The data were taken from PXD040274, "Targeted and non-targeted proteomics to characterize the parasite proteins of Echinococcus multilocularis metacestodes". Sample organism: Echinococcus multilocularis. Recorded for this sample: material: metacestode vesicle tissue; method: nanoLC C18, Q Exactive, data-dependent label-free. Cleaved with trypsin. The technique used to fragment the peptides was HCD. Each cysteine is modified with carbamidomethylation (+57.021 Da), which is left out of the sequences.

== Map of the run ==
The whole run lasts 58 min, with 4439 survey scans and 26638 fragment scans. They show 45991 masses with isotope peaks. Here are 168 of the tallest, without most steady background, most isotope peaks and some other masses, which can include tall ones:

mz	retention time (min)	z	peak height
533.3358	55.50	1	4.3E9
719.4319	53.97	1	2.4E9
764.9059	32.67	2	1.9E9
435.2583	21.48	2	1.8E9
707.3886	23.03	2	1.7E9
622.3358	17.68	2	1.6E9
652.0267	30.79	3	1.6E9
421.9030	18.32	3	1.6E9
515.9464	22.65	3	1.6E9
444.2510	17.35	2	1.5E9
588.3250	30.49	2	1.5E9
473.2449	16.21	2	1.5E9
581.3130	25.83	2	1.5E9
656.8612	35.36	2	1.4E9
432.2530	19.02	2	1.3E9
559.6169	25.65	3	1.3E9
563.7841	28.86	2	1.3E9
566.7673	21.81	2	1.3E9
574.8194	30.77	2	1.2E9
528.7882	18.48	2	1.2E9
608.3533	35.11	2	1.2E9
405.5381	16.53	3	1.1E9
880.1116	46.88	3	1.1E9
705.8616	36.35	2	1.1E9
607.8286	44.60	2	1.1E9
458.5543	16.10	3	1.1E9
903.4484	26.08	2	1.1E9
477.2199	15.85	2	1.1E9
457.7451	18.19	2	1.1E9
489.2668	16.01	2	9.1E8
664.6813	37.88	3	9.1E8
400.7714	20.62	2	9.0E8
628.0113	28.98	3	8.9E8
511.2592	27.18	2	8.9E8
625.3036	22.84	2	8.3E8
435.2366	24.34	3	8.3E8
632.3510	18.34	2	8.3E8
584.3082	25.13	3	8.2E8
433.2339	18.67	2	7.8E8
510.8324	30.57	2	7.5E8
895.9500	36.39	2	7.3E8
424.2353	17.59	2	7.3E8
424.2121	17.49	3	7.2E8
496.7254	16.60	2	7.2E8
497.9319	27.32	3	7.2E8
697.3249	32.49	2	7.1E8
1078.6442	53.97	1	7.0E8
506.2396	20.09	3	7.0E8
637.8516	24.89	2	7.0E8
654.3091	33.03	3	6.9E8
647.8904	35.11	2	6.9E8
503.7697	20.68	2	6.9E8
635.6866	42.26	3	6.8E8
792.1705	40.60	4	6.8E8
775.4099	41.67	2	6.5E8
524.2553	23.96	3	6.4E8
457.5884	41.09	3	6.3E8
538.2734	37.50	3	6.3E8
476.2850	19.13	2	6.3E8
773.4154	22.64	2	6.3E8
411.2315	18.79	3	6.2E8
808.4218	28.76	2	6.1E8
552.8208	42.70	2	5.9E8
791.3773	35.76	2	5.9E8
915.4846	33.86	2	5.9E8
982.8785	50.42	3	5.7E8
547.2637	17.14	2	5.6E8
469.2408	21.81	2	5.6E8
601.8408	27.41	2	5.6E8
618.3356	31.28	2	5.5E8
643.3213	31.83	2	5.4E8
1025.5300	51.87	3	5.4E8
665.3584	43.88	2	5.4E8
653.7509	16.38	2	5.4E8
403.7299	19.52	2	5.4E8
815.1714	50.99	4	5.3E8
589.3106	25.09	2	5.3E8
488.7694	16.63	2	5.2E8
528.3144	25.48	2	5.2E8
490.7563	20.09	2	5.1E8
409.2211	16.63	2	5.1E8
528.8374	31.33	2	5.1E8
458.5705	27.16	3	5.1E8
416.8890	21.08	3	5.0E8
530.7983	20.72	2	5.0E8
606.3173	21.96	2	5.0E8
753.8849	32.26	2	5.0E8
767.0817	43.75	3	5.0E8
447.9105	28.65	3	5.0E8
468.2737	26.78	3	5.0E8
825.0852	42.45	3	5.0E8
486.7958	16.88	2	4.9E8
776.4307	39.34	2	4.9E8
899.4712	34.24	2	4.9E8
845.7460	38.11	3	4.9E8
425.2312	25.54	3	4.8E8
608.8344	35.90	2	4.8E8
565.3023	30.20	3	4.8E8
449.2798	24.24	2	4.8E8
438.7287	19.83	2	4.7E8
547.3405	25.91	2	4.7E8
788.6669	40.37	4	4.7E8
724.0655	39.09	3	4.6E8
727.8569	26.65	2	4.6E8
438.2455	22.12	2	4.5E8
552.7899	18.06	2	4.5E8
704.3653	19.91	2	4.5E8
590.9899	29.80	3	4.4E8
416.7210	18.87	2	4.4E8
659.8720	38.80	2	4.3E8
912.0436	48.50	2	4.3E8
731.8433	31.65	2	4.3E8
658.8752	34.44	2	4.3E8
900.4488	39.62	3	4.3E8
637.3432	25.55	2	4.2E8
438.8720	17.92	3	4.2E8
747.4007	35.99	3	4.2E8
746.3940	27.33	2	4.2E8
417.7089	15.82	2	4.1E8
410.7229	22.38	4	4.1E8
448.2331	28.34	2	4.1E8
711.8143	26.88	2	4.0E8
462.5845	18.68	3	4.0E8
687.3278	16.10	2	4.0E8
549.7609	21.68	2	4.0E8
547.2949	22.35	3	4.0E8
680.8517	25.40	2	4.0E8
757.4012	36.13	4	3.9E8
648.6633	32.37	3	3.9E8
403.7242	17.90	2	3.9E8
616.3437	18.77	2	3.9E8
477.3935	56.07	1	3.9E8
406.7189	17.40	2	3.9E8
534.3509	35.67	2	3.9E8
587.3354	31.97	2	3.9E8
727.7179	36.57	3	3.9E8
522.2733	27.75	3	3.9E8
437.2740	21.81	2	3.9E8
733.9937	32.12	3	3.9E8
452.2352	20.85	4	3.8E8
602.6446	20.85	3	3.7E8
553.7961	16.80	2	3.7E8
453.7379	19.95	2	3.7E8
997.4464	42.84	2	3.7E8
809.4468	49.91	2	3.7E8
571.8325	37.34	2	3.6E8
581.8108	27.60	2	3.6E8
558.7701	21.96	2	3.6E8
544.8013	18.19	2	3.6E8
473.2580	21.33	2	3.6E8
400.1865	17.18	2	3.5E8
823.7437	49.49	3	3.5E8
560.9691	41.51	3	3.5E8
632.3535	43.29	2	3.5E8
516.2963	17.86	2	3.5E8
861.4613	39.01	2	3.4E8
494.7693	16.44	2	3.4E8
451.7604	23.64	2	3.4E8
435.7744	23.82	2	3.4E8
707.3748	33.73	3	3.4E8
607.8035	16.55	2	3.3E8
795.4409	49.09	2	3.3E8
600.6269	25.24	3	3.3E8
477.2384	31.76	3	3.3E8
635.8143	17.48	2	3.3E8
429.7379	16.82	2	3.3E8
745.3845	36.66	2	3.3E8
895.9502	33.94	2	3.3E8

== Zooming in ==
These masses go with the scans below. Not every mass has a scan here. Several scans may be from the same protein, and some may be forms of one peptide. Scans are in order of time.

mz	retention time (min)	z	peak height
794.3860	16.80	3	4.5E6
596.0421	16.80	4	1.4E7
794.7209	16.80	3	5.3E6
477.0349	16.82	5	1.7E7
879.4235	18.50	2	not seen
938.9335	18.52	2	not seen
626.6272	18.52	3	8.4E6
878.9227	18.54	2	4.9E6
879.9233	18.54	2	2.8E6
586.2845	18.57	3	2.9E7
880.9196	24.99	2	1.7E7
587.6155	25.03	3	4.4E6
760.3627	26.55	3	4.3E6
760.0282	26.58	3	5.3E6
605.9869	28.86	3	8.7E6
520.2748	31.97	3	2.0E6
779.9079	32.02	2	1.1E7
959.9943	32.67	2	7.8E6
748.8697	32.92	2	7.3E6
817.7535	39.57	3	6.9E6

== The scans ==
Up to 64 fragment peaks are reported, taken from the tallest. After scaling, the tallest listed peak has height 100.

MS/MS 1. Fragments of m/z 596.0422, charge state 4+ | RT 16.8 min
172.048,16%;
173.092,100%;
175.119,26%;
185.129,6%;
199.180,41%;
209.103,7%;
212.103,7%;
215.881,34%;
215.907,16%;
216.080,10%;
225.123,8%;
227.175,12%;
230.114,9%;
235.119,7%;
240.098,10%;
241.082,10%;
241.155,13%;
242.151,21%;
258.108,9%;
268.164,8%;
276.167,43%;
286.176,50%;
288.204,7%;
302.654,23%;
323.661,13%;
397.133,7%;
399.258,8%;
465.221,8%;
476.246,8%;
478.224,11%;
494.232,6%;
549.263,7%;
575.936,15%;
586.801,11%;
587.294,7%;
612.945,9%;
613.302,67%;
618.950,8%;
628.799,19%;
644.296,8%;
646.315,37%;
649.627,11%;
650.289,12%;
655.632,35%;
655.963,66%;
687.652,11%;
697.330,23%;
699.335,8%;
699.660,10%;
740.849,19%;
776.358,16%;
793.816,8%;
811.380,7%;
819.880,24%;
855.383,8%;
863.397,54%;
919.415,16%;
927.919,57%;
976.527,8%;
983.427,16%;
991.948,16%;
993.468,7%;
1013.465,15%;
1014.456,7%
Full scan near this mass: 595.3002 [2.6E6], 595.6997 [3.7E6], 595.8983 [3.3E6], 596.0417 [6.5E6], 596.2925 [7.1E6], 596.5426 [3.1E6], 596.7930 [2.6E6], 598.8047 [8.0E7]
Hits:
- TALLQESSASHSRPSTDHAETR (99%)
From: Phosphatidylinositol-4,5-bisphosphate 4-phosphatase (EmuJ_000284000, A0A068XZ18)
Assignments: 173.09 [b2], 175.12 [y1], 185.13 [int AL], 199.18 [int LL-CO], 209.10 [int HA], 227.18 [int LL], 230.11 [y4-NH3++], 240.10 [int QE-H2O], 242.15 [int LQ], 258.11 [int QE], 268.16 [b3-H2O], 276.17 [y2], 286.18 [b3], 399.26 [b4], 465.22 [y12+++], 476.25 [y4], 494.23 [y13+++], 575.94 [y16+++], 613.30 [y5], 618.95 [y17+++], 628.80 [y11++], 697.33 [y12++], 699.34 [y19+++], 740.85 [y13++], 776.36 [y14++], 819.88 [y15++], 863.40 [y16++], 919.42 [y17-NH3++], 927.92 [y17++], 983.43 [y18-NH3++], 991.95 [y18++], 1013.47 [y9]

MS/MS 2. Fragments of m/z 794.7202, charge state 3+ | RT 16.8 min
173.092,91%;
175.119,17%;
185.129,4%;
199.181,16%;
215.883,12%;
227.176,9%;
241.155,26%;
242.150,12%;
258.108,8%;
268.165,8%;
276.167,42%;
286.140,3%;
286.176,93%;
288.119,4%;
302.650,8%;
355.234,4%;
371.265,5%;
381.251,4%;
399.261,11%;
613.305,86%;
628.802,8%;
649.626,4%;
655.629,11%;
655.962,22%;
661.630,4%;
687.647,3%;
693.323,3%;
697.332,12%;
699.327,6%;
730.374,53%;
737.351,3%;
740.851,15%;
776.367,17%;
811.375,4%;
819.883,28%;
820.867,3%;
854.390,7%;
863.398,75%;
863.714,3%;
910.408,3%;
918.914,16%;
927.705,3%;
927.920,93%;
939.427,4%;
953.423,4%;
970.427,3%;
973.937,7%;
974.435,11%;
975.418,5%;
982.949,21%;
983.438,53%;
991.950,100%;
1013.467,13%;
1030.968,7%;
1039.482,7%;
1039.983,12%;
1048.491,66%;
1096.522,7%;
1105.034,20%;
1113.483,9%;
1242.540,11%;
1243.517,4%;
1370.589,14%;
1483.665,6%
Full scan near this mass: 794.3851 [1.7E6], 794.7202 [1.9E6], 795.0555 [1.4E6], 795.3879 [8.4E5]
Hits:
- TALLQESSASHSRPSTDHAETR isolated at M+1 (99%)
From: Phosphatidylinositol-4,5-bisphosphate 4-phosphatase (EmuJ_000284000, A0A068XZ18)
Assignments: 173.09 [b2], 175.12 [y1], 185.13 [int AL], 199.18 [int LL-CO], 227.18 [int LL], 242.15 [int LQ], 258.11 [int QE], 268.17 [b3-H2O], 276.17 [y2], 286.14 [int PST], 286.18 [b3], 355.23 [int LLQ], 371.27 [a4], 381.25 [b4-H2O], 399.26 [b4], 613.31 [y5], 628.80 [y11++], 697.33 [y12++], 699.33 [y19+++], 740.85 [y13++], 776.37 [y14++], 811.38 [y7-H2O], 819.88 [y15++], 854.39 [y16-H2O++], 863.40 [y16++], 918.91 [y17-H2O++], 927.92 [y17++], 982.95 [y18-H2O++], 983.44 [y18-NH3++], 991.95 [y18++], 1013.47 [y9], 1039.48 [y19-H2O++], 1039.98 [y19-NH3++], 1048.49 [y19++], 1096.52 [y20-NH3++], 1105.03 [y20++]

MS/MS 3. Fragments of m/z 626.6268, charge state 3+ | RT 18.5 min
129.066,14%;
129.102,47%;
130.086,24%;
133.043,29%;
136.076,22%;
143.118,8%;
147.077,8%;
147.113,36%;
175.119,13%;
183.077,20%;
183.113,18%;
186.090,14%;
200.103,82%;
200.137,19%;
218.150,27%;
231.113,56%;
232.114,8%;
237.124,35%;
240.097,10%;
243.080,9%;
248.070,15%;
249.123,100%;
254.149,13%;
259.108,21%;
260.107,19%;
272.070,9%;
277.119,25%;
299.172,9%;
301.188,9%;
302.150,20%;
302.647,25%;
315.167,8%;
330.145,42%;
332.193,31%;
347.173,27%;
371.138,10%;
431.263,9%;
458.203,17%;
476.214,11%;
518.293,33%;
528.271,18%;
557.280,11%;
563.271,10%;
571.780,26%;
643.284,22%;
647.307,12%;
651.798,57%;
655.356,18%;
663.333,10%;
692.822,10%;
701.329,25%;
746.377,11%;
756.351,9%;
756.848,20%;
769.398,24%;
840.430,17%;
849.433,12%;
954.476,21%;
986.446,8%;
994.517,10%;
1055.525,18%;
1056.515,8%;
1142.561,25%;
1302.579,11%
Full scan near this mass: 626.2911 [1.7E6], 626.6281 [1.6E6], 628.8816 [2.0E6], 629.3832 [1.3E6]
Hits:
- EFAQVCSTNANHSVNAK isolated at M+1 (99%)
From: IST1 homolog (A0A068Y3N1)
Assignments: 129.10 [y1-H2O], 130.09 [y1-NH3], 133.04 [imm(C(cam))], 147.11 [y1], 200.10 [int AQ], 200.14 [y2-H2O], 218.15 [y2], 232.11 [int VC-CO], 248.07 [int CS], 249.12 [a2], 259.11 [b2-H2O], 260.11 [int VC], 277.12 [b2], 299.17 [int AQV], 315.17 [y3-NH3], 330.15 [b3-H2O], 332.19 [y3], 347.17 [int FAQ], 431.26 [y4], 458.20 [b4-H2O], 476.21 [b4], 518.29 [y5], 528.27 [y10++], 557.28 [b5-H2O], 563.27 [y11-NH3++], 571.78 [y11++], 643.28 [y12-NH3++], 651.80 [y12++], 655.36 [y6], 692.82 [y13-NH3++], 701.33 [y13++], 756.35 [y14-H2O++], 756.85 [y14-NH3++], 769.40 [y7], 840.43 [y8], 954.48 [y9], 1055.53 [y10], 1142.56 [y11], 1302.58 [y12]

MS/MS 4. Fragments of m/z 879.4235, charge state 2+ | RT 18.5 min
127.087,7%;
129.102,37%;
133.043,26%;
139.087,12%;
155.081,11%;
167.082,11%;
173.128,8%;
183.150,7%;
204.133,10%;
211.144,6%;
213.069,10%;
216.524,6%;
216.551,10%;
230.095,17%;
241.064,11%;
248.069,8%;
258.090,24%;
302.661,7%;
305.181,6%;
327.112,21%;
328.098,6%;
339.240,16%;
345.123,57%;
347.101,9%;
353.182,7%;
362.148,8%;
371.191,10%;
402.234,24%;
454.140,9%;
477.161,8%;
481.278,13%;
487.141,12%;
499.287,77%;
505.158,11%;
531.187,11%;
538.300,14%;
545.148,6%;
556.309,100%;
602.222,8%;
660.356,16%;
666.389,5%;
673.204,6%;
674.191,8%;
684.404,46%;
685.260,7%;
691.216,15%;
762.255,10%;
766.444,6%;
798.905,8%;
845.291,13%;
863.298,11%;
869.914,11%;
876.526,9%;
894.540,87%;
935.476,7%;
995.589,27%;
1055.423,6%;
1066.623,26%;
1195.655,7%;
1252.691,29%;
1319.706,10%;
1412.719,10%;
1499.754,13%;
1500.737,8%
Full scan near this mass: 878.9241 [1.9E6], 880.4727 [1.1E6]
Hits:
- CPSCGEATPIKGPPTGK isolated at M+1 (99%)
From: Phosphatidylinositol-4,5-bisphosphate 4-phosphatase (EmuJ_000284000, A0A068XZ18)
Assignments: 127.09 [int GP-CO], 129.10 [y1-H2O], 133.04 [a1], 155.08 [int GP], 183.15 [int PI-CO], 204.13 [y2], 211.14 [int PI], 230.10 [a2], 248.07 [int SC], 258.09 [b2], 305.18 [y3], 327.11 [b3-H2O], 339.24 [int PIK], 345.12 [b3], 347.10 [int CGE], 353.18 [int GPPT], 402.23 [y4], 477.16 [a4], 481.28 [y5-H2O], 487.14 [b4-H2O], 499.29 [y5], 505.16 [b4], 531.19 [int PSCGE], 538.30 [y6-H2O], 556.31 [y6], 602.22 [int PSCGEA], 666.39 [y7-H2O], 673.20 [b6-H2O], 684.40 [y7], 691.22 [b6], 762.26 [b7], 798.91 [y16++], 845.29 [b8-H2O], 863.30 [b8], 869.91 [prec-H2O++], 876.53 [y9-H2O], 894.54 [y9], 995.59 [y10], 1055.42 [b10-H2O], 1066.62 [y11], 1252.69 [y13], 1412.72 [y14], 1499.75 [y15]

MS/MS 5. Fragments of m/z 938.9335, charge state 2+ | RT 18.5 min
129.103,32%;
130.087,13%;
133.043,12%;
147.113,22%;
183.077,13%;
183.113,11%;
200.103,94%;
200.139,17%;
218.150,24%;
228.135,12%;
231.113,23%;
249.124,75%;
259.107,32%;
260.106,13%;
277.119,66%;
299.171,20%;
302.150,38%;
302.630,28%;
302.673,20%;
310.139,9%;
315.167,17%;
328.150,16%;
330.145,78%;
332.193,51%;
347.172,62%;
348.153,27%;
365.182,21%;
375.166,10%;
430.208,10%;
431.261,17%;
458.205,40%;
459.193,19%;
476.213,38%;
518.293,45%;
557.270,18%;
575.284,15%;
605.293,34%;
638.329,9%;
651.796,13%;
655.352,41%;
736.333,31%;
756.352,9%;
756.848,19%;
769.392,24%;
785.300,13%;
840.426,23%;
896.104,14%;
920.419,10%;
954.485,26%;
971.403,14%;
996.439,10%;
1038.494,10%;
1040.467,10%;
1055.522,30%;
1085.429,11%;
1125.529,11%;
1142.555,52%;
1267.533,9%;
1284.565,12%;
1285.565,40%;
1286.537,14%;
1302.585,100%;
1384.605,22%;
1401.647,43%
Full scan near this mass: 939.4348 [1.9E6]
Hits:
- EFAQVCSTNANHSVNAK (99%)
From: IST1 homolog (A0A068Y3N1)
Assignments: 129.10 [y1-H2O], 130.09 [y1-NH3], 133.04 [imm(C(cam))], 147.11 [y1], 200.10 [int AQ], 200.14 [y2-H2O], 218.15 [y2], 228.14 [int QV], 249.12 [a2], 259.11 [b2-H2O], 260.11 [int VC], 277.12 [b2], 299.17 [int AQV], 315.17 [y3-NH3], 330.15 [b3-H2O], 332.19 [y3], 347.17 [int FAQ], 348.15 [b3], 431.26 [y4], 458.21 [b4-H2O], 476.21 [b4], 518.29 [y5], 557.27 [b5-H2O], 575.28 [b5], 638.33 [y6-NH3], 651.80 [y12++], 655.35 [y6], 756.35 [y14-H2O++], 756.85 [y14-NH3++], 769.39 [y7], 840.43 [y8], 1038.49 [y10-NH3], 1055.52 [y10], 1125.53 [y11-NH3], 1142.56 [y11], 1284.57 [y12-H2O], 1285.57 [y12-NH3], 1302.59 [y12], 1401.65 [y13]

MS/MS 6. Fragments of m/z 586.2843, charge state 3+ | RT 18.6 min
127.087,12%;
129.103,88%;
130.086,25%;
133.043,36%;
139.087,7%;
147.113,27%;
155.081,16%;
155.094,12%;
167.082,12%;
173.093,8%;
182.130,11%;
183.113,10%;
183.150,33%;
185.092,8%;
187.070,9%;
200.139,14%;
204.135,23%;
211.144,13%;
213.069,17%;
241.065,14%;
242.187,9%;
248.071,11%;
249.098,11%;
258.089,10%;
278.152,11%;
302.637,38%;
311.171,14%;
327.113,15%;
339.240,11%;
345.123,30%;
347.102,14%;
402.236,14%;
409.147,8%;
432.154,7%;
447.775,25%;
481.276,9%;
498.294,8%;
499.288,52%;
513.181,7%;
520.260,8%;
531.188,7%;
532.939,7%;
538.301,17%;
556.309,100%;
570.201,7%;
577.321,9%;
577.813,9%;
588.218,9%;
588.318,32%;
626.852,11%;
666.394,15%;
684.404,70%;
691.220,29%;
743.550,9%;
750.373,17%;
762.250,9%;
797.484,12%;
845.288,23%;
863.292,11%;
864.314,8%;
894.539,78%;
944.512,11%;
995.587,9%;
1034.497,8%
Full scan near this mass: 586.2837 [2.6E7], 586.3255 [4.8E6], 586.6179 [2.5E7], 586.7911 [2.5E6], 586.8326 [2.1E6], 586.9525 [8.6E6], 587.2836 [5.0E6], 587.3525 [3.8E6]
Hits:
- CPSCGEATPIKGPPTGK (98%)
From: Phosphatidylinositol-4,5-bisphosphate 4-phosphatase (EmuJ_000284000, A0A068XZ18)
Assignments: 127.09 [int GP-CO], 129.10 [y1-H2O], 130.09 [y1-NH3], 133.04 [a1], 147.11 [y1], 155.08 [int GP], 167.08 [int PS-H2O], 173.09 [int AT], 183.15 [int PI-CO], 185.09 [int PS], 187.07 [int GE], 204.14 [y2], 211.14 [int PI], 242.19 [int IK], 248.07 [int SC], 258.09 [b2], 327.11 [b3-H2O], 339.24 [int PIK], 345.12 [b3], 347.10 [int CGE], 402.24 [y4], 447.78 [y9++], 481.28 [y5-H2O], 498.29 [y10++], 499.29 [y5], 531.19 [int PSCGE], 532.94 [y16+++], 538.30 [y6-H2O], 556.31 [y6], 626.85 [y13++], 666.39 [y7-H2O], 684.40 [y7], 691.22 [b6], 750.37 [y15++], 762.25 [b7], 797.48 [y8], 845.29 [b8-H2O], 863.29 [b8], 894.54 [y9], 995.59 [y10]

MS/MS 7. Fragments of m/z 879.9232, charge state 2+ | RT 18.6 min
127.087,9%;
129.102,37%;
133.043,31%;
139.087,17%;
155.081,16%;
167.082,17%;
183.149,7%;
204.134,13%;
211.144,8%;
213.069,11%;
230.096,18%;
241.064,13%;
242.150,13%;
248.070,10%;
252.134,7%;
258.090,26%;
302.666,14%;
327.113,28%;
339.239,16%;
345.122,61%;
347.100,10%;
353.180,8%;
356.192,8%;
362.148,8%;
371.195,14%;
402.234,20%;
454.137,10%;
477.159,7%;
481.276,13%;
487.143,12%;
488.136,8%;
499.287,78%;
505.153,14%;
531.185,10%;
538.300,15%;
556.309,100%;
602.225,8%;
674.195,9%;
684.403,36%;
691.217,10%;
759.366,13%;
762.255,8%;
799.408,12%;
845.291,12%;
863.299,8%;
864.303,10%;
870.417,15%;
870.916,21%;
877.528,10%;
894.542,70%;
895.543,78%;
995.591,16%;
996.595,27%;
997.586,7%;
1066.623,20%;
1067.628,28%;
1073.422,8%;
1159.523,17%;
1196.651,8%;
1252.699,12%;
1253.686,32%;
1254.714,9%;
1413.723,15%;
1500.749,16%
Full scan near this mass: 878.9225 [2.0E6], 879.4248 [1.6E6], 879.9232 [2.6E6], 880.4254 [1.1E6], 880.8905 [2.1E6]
Hits:
- CPSCGEATPIKGPPTGK isolated at M+2 (99%)
From: Phosphatidylinositol-4,5-bisphosphate 4-phosphatase (EmuJ_000284000, A0A068XZ18)
Assignments: 127.09 [int GP-CO], 129.10 [y1-H2O], 133.04 [a1], 155.08 [int GP], 183.15 [int PI-CO], 204.13 [y2], 211.14 [int PI], 230.10 [a2], 248.07 [int SC], 252.13 [int GPP], 258.09 [b2], 327.11 [b3-H2O], 339.24 [int PIK], 345.12 [b3], 347.10 [int CGE], 353.18 [int GPPT], 402.23 [y4], 477.16 [a4], 481.28 [y5-H2O], 487.14 [b4-H2O], 499.29 [y5], 505.15 [b4], 531.19 [int PSCGE], 538.30 [y6-H2O], 556.31 [y6], 602.23 [int PSCGEA], 684.40 [y7], 691.22 [b6], 762.26 [b7], 845.29 [b8-H2O], 863.30 [b8], 864.30 [b8 isotope], 894.54 [y9], 895.54 [y9 isotope], 995.59 [y10], 996.60 [y10 isotope], 1066.62 [y11], 1067.63 [y11 isotope], 1252.70 [y13]

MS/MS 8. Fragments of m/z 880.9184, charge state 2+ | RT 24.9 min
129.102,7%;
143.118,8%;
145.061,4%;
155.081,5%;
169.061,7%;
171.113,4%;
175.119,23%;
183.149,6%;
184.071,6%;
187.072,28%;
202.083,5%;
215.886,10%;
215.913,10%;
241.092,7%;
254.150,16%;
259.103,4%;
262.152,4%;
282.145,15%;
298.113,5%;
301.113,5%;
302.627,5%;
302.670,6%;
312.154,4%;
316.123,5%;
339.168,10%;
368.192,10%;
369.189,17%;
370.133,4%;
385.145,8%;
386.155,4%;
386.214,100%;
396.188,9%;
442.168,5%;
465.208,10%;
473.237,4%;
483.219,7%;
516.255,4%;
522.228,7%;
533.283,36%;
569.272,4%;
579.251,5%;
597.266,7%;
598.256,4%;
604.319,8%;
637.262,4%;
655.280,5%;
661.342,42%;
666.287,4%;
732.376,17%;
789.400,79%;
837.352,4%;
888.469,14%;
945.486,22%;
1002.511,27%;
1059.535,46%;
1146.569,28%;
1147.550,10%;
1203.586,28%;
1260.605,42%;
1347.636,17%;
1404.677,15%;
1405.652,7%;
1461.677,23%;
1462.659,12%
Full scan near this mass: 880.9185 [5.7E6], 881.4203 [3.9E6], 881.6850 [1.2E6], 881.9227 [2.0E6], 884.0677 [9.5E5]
Hits:
- EGIGGSGGSGGGVGAGAFPNR (99%)
From: Phosphatidylinositol-4,5-bisphosphate 4-phosphatase (EmuJ_000284000, A0A068XZ18)
Assignments: 143.12 [int GI-CO], 145.06 [int GS], 169.06 [b2-H2O], 171.11 [int GI], 175.12 [y1], 184.07 [int GGS-H2O], 187.07 [b2], 202.08 [int GGS], 259.10 [int GGSG], 282.15 [b3-H2O], 339.17 [b4-H2O], 369.19 [y3-NH3], 386.21 [y3], 396.19 [b5-H2O], 483.22 [b6-H2O], 516.26 [y4-NH3], 533.28 [y4], 597.27 [b8-H2O], 604.32 [y5], 661.34 [y6], 732.38 [y7], 789.40 [y8], 888.47 [y9], 945.49 [y10], 1002.51 [y11], 1059.54 [y12], 1146.57 [y13], 1203.59 [y14], 1260.61 [y15], 1347.64 [y16], 1461.68 [y18]

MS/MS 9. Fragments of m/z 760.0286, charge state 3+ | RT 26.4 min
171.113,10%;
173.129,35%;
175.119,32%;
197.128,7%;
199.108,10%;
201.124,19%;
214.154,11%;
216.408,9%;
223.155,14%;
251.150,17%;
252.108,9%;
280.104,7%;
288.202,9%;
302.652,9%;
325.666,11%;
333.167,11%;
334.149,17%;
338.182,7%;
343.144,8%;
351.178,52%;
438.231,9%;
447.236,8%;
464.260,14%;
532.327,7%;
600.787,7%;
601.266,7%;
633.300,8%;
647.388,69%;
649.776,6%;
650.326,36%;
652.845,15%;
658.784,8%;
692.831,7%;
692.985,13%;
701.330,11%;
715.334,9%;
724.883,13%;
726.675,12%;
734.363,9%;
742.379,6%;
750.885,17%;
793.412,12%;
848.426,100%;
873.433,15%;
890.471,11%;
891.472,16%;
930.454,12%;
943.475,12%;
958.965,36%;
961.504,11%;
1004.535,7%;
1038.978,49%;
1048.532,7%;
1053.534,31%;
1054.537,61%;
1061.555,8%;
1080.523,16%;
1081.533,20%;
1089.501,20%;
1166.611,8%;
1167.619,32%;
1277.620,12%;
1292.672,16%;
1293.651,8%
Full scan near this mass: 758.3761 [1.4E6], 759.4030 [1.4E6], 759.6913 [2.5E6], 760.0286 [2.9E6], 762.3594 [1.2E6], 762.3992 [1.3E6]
Hits:
- VTCGNCHRPFSIPTPQSYR isolated at M+1 (99%)
From: Phosphatidylinositol-4,5-bisphosphate 4-phosphatase (EmuJ_000284000, A0A068XZ18)
Assignments: 171.11 [int PT-CO], 173.13 [a2], 175.12 [y1], 199.11 [int PT], 201.12 [b2], 325.67 [y5++], 338.18 [y2], 343.14 [b3-H2O], 633.30 [y5-NH3], 649.78 [b11-H2O++], 650.33 [y5], 658.78 [b11++], 692.99 [y17+++], 715.33 [b12++], 724.88 [y12++], 726.68 [y18+++], 793.41 [y13++], 848.43 [y7], 873.43 [y14++], 930.45 [y15++], 958.97 [y16++], 961.50 [y8], 1038.98 [y17++], 1048.53 [y9], 1089.50 [y18++], 1292.67 [y11]

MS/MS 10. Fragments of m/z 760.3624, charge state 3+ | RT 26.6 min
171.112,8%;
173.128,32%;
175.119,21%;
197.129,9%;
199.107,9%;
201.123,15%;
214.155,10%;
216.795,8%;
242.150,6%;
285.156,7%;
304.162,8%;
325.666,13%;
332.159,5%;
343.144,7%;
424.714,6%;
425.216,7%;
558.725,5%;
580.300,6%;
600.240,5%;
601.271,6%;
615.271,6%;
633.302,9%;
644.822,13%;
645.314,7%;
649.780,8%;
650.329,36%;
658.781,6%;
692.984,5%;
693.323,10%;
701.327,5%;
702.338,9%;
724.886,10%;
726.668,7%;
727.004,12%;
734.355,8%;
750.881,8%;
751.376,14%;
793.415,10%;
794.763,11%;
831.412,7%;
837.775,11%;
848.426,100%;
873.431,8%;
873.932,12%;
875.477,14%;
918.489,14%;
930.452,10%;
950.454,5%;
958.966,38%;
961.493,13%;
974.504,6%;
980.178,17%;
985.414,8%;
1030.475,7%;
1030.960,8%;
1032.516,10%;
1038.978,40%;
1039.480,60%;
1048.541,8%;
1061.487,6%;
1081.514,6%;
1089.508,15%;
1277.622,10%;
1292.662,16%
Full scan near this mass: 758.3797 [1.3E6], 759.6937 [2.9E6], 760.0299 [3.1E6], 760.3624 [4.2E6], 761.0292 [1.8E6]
Hits:
- VTCGNCHRPFSIPTPQSYR isolated at M+2 (99%)
From: Phosphatidylinositol-4,5-bisphosphate 4-phosphatase (EmuJ_000284000, A0A068XZ18)
Assignments: 171.11 [int PT-CO], 173.13 [a2], 175.12 [y1], 199.11 [int PT], 201.12 [b2], 325.67 [y5++], 332.16 [int PFS], 343.14 [b3-H2O], 424.71 [y7++], 425.22 [y3], 615.27 [b10++], 633.30 [y5-NH3], 649.78 [b11-H2O++], 650.33 [y5], 658.78 [b11++], 692.98 [y17+++], 693.32 [y17+++ isotope], 724.89 [y12++], 726.67 [y18+++], 727.00 [y18+++ isotope], 751.38 [y6], 793.42 [y13++], 848.43 [y7], 873.43 [y14++], 873.93 [y14++ isotope], 930.45 [y15++], 950.45 [y16-NH3++], 958.97 [y16++], 985.41 [b8], 1038.98 [y17++], 1039.48 [y17++ isotope], 1048.54 [y9], 1089.51 [y18++], 1292.66 [y11]

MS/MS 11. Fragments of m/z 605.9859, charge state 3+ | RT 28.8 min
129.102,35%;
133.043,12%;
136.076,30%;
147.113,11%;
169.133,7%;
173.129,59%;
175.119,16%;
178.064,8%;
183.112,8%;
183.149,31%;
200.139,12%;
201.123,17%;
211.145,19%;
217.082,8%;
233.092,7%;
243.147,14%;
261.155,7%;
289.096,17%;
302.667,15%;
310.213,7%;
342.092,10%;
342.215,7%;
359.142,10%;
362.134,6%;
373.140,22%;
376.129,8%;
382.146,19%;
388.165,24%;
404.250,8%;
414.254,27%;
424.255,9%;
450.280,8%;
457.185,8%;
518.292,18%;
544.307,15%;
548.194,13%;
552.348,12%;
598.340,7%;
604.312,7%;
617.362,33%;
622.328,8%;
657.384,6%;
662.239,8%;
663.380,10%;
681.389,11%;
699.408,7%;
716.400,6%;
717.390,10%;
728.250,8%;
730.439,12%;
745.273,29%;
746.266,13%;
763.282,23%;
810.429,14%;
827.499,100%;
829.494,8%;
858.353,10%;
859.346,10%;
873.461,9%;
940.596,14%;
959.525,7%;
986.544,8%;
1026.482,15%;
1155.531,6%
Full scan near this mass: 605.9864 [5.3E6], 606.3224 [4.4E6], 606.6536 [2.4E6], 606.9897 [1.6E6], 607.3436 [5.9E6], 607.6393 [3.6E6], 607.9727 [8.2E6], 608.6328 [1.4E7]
Hits:
- CQVCNTIIPIVNKEK (99%)
From: Phosphatidylinositol-4,5-bisphosphate 4-phosphatase (EmuJ_000284000, A0A068XZ18)
Assignments: 129.10 [y1-H2O], 133.04 [a1], 147.11 [y1], 289.10 [b2], 310.21 [int PIV], 342.22 [int VNK], 376.13 [int CNT], 388.17 [b3], 404.25 [y3], 414.25 [y7++], 424.26 [int PIVN], 518.29 [y4], 548.19 [b4], 552.35 [int PIVNK], 617.36 [y5], 662.24 [b5], 681.39 [int PIVNKE], 730.44 [y6], 745.27 [b6-H2O], 746.27 [b6-NH3], 763.28 [b6], 827.50 [y7], 858.35 [b7-H2O], 859.35 [b7-NH3]
Likely also present: SLEDDVESETSGDFKR (3+), giving 175.12 [y1], 201.12 [b2], 450.28 [y3], 622.33 [y5], 1026.48 [y9], 1155.53 [y10]

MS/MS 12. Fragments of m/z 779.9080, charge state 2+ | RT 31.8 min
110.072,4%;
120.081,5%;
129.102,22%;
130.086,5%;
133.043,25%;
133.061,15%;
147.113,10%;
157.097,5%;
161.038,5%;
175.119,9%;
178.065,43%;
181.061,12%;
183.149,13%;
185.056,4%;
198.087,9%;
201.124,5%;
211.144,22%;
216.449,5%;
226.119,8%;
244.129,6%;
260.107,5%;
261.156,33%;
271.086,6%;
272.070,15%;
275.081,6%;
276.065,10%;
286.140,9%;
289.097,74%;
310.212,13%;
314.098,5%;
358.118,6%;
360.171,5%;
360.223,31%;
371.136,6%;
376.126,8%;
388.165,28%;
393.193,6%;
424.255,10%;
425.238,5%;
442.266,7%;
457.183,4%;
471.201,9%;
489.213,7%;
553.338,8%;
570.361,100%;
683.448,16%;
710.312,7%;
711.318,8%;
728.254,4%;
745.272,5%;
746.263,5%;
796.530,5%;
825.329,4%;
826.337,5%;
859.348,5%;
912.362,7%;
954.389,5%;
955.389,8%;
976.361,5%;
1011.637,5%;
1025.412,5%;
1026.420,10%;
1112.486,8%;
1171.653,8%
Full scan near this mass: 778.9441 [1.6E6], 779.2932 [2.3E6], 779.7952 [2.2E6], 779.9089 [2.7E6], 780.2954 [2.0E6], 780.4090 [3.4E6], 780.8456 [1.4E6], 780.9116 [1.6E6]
Relative to scan 11, the neutral mass is about 257.13 Da lighter. Recurring here: that scan's b2, b3 and y1. Shifted by that mass: scan 11's y4 to 261.16 (y2 here), y5 to 360.22 (y3 here), y7 to 570.36 (y5 here).
Hits:
- CQVCNTIIPIVNK (99%)
From: Phosphatidylinositol-4,5-bisphosphate 4-phosphatase (EmuJ_000284000, A0A068XZ18)
Assignments: 129.10 [y1-H2O], 130.09 [y1-NH3], 133.04 [a1], 147.11 [y1], 183.15 [int IP-CO], 211.14 [int IP], 244.13 [y2-NH3], 260.11 [int VC], 261.16 [y2], 271.09 [b2-H2O], 272.07 [b2-NH3], 275.08 [int CN], 289.10 [b2], 310.21 [int PIV], 358.12 [int CNT-H2O], 360.17 [a3], 360.22 [y3], 371.14 [b3-NH3], 376.13 [int CNT], 388.17 [b3], 424.26 [int PIVN], 442.27 [int NTII], 489.21 [int CNTI], 553.34 [y5-NH3], 570.36 [y5], 683.45 [y6], 745.27 [b6-H2O], 746.26 [b6-NH3], 796.53 [y7], 859.35 [b7-NH3], 1171.65 [y10]

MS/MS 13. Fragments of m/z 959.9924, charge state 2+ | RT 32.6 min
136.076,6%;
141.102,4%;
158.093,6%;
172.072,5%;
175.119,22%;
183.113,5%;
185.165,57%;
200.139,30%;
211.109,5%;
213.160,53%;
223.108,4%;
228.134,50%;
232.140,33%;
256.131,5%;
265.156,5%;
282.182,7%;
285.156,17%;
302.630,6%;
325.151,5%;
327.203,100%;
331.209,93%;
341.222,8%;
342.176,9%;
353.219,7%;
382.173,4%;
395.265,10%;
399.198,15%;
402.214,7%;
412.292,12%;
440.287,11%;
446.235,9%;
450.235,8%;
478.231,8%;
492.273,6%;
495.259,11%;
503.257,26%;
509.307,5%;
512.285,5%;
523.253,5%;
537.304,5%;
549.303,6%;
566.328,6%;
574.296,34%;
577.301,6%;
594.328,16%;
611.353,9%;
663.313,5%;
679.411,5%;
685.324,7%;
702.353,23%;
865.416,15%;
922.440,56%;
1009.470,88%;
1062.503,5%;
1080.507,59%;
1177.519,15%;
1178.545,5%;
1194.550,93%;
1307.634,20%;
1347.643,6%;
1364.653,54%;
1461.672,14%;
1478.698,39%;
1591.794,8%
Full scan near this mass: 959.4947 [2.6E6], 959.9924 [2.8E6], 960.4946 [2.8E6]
Hits:
- VINLNGLNASGYQAGDVGR isolated at M+1 (99%)
From: Phosphatidylinositol-4,5-bisphosphate 4-phosphatase (EmuJ_000284000, A0A068XZ18)
Assignments: 136.08 [imm(Y)], 158.09 [y1-NH3], 172.07 [int NG], 175.12 [y1], 185.17 [a2], 200.14 [int IN-CO], 213.16 [b2], 228.13 [int IN], 232.14 [y2], 285.16 [int LNG], 327.20 [b3], 331.21 [y3], 342.18 [int NLN], 399.20 [int NLNG], 412.29 [a4], 440.29 [b4], 446.24 [y4], 503.26 [y5], 537.30 [b5-NH3], 574.30 [y6], 594.33 [b6-NH3], 611.35 [b6], 685.32 [y7-NH3], 702.35 [y7], 865.42 [y8], 922.44 [y9], 1009.47 [y10], 1062.50 [y11-H2O], 1080.51 [y11], 1177.52 [y12-NH3], 1194.55 [y12], 1307.63 [y13], 1364.65 [y14], 1461.67 [y15-NH3], 1478.70 [y15], 1591.79 [y16]

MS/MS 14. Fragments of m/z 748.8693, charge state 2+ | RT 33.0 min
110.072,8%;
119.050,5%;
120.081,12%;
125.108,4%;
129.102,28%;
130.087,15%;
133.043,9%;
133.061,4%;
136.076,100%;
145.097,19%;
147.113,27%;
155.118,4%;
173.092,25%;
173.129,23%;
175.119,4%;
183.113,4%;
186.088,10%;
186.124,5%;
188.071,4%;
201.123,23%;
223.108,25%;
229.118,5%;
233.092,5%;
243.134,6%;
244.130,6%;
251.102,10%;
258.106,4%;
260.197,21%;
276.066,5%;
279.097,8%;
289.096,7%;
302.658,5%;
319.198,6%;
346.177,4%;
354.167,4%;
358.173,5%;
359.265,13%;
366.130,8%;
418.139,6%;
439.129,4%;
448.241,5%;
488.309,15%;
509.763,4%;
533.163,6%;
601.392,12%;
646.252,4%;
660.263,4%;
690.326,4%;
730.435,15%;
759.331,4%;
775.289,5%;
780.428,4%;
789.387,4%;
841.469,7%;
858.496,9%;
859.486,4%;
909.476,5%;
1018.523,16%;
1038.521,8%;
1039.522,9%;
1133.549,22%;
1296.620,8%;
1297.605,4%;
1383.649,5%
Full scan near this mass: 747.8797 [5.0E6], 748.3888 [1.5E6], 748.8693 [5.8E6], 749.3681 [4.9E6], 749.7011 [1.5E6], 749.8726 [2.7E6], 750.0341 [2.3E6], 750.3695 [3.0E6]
Hits:
- LSYDCQELEVLK (99%)
From: IST1 homolog (A0A068Y3N1)
Assignments: 129.10 [y1-H2O], 130.09 [y1-NH3], 133.04 [imm(C(cam))], 136.08 [imm(Y)], 147.11 [y1], 173.13 [a2], 183.11 [b2-H2O], 201.12 [b2], 223.11 [int SY-CO], 229.12 [int EV], 233.09 [int SY-H2O], 243.13 [int EL], 251.10 [int SY], 258.11 [int QE], 260.20 [y2], 276.07 [int DC], 279.10 [int YD], 289.10 [int CQ], 346.18 [b3-H2O], 359.27 [y3], 366.13 [int SYD], 418.14 [int CQE], 439.13 [int YDC], 488.31 [y4], 509.76 [y8++], 533.16 [int DCQE], 601.39 [y5], 730.44 [y6], 841.47 [y7-NH3], 858.50 [y7], 1018.52 [y8], 1133.55 [y9], 1296.62 [y10], 1383.65 [y11]

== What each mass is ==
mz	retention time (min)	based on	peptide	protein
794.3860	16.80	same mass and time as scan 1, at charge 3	TALLQESSASHSRPSTDHAETR	Phosphatidylinositol-4,5-bisphosphate 4-phosphatase (A0A068XZ18)
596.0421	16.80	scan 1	TALLQESSASHSRPSTDHAETR	Phosphatidylinositol-4,5-bisphosphate 4-phosphatase (A0A068XZ18)
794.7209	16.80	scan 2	TALLQESSASHSRPSTDHAETR isolated at M+1	Phosphatidylinositol-4,5-bisphosphate 4-phosphatase (A0A068XZ18)
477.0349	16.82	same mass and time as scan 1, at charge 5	TALLQESSASHSRPSTDHAETR	Phosphatidylinositol-4,5-bisphosphate 4-phosphatase (A0A068XZ18)
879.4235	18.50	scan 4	CPSCGEATPIKGPPTGK isolated at M+1	Phosphatidylinositol-4,5-bisphosphate 4-phosphatase (A0A068XZ18)
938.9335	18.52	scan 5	EFAQVCSTNANHSVNAK	IST1 homolog (A0A068Y3N1)
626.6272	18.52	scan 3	EFAQVCSTNANHSVNAK isolated at M+1	IST1 homolog (A0A068Y3N1)
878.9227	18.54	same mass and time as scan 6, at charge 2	CPSCGEATPIKGPPTGK	Phosphatidylinositol-4,5-bisphosphate 4-phosphatase (A0A068XZ18)
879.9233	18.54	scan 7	CPSCGEATPIKGPPTGK isolated at M+2	Phosphatidylinositol-4,5-bisphosphate 4-phosphatase (A0A068XZ18)
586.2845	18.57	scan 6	CPSCGEATPIKGPPTGK	Phosphatidylinositol-4,5-bisphosphate 4-phosphatase (A0A068XZ18)
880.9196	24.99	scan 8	EGIGGSGGSGGGVGAGAFPNR	Phosphatidylinositol-4,5-bisphosphate 4-phosphatase (A0A068XZ18)
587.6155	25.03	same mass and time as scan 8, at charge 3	EGIGGSGGSGGGVGAGAFPNR	Phosphatidylinositol-4,5-bisphosphate 4-phosphatase (A0A068XZ18)
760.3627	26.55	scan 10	VTCGNCHRPFSIPTPQSYR isolated at M+2	Phosphatidylinositol-4,5-bisphosphate 4-phosphatase (A0A068XZ18)
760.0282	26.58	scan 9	VTCGNCHRPFSIPTPQSYR isolated at M+1	Phosphatidylinositol-4,5-bisphosphate 4-phosphatase (A0A068XZ18)
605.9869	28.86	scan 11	CQVCNTIIPIVNKEK	Phosphatidylinositol-4,5-bisphosphate 4-phosphatase (A0A068XZ18)
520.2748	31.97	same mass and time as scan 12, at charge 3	CQVCNTIIPIVNK	Phosphatidylinositol-4,5-bisphosphate 4-phosphatase (A0A068XZ18)
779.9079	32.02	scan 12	CQVCNTIIPIVNK	Phosphatidylinositol-4,5-bisphosphate 4-phosphatase (A0A068XZ18)
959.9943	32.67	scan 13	VINLNGLNASGYQAGDVGR isolated at M+1	Phosphatidylinositol-4,5-bisphosphate 4-phosphatase (A0A068XZ18)
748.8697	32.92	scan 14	LSYDCQELEVLK	IST1 homolog (A0A068Y3N1)
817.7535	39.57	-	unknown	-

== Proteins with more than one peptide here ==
- Scans 1, 2, 4, 6, 7, 8, 9, 10, 11, 12 and 13: 7 peptides of Phosphatidylinositol-4,5-bisphosphate 4-phosphatase (EmuJ_000284000, A0A068XZ18). These scans cover residues 5-26, 36-50, 56-72, 102-141 and 146-164 of its 315 residues.
- Scans 3, 5 and 14: 2 peptides of IST1 homolog (A0A068Y3N1). These scans cover residues 130-141 and 151-167 of its 330 residues.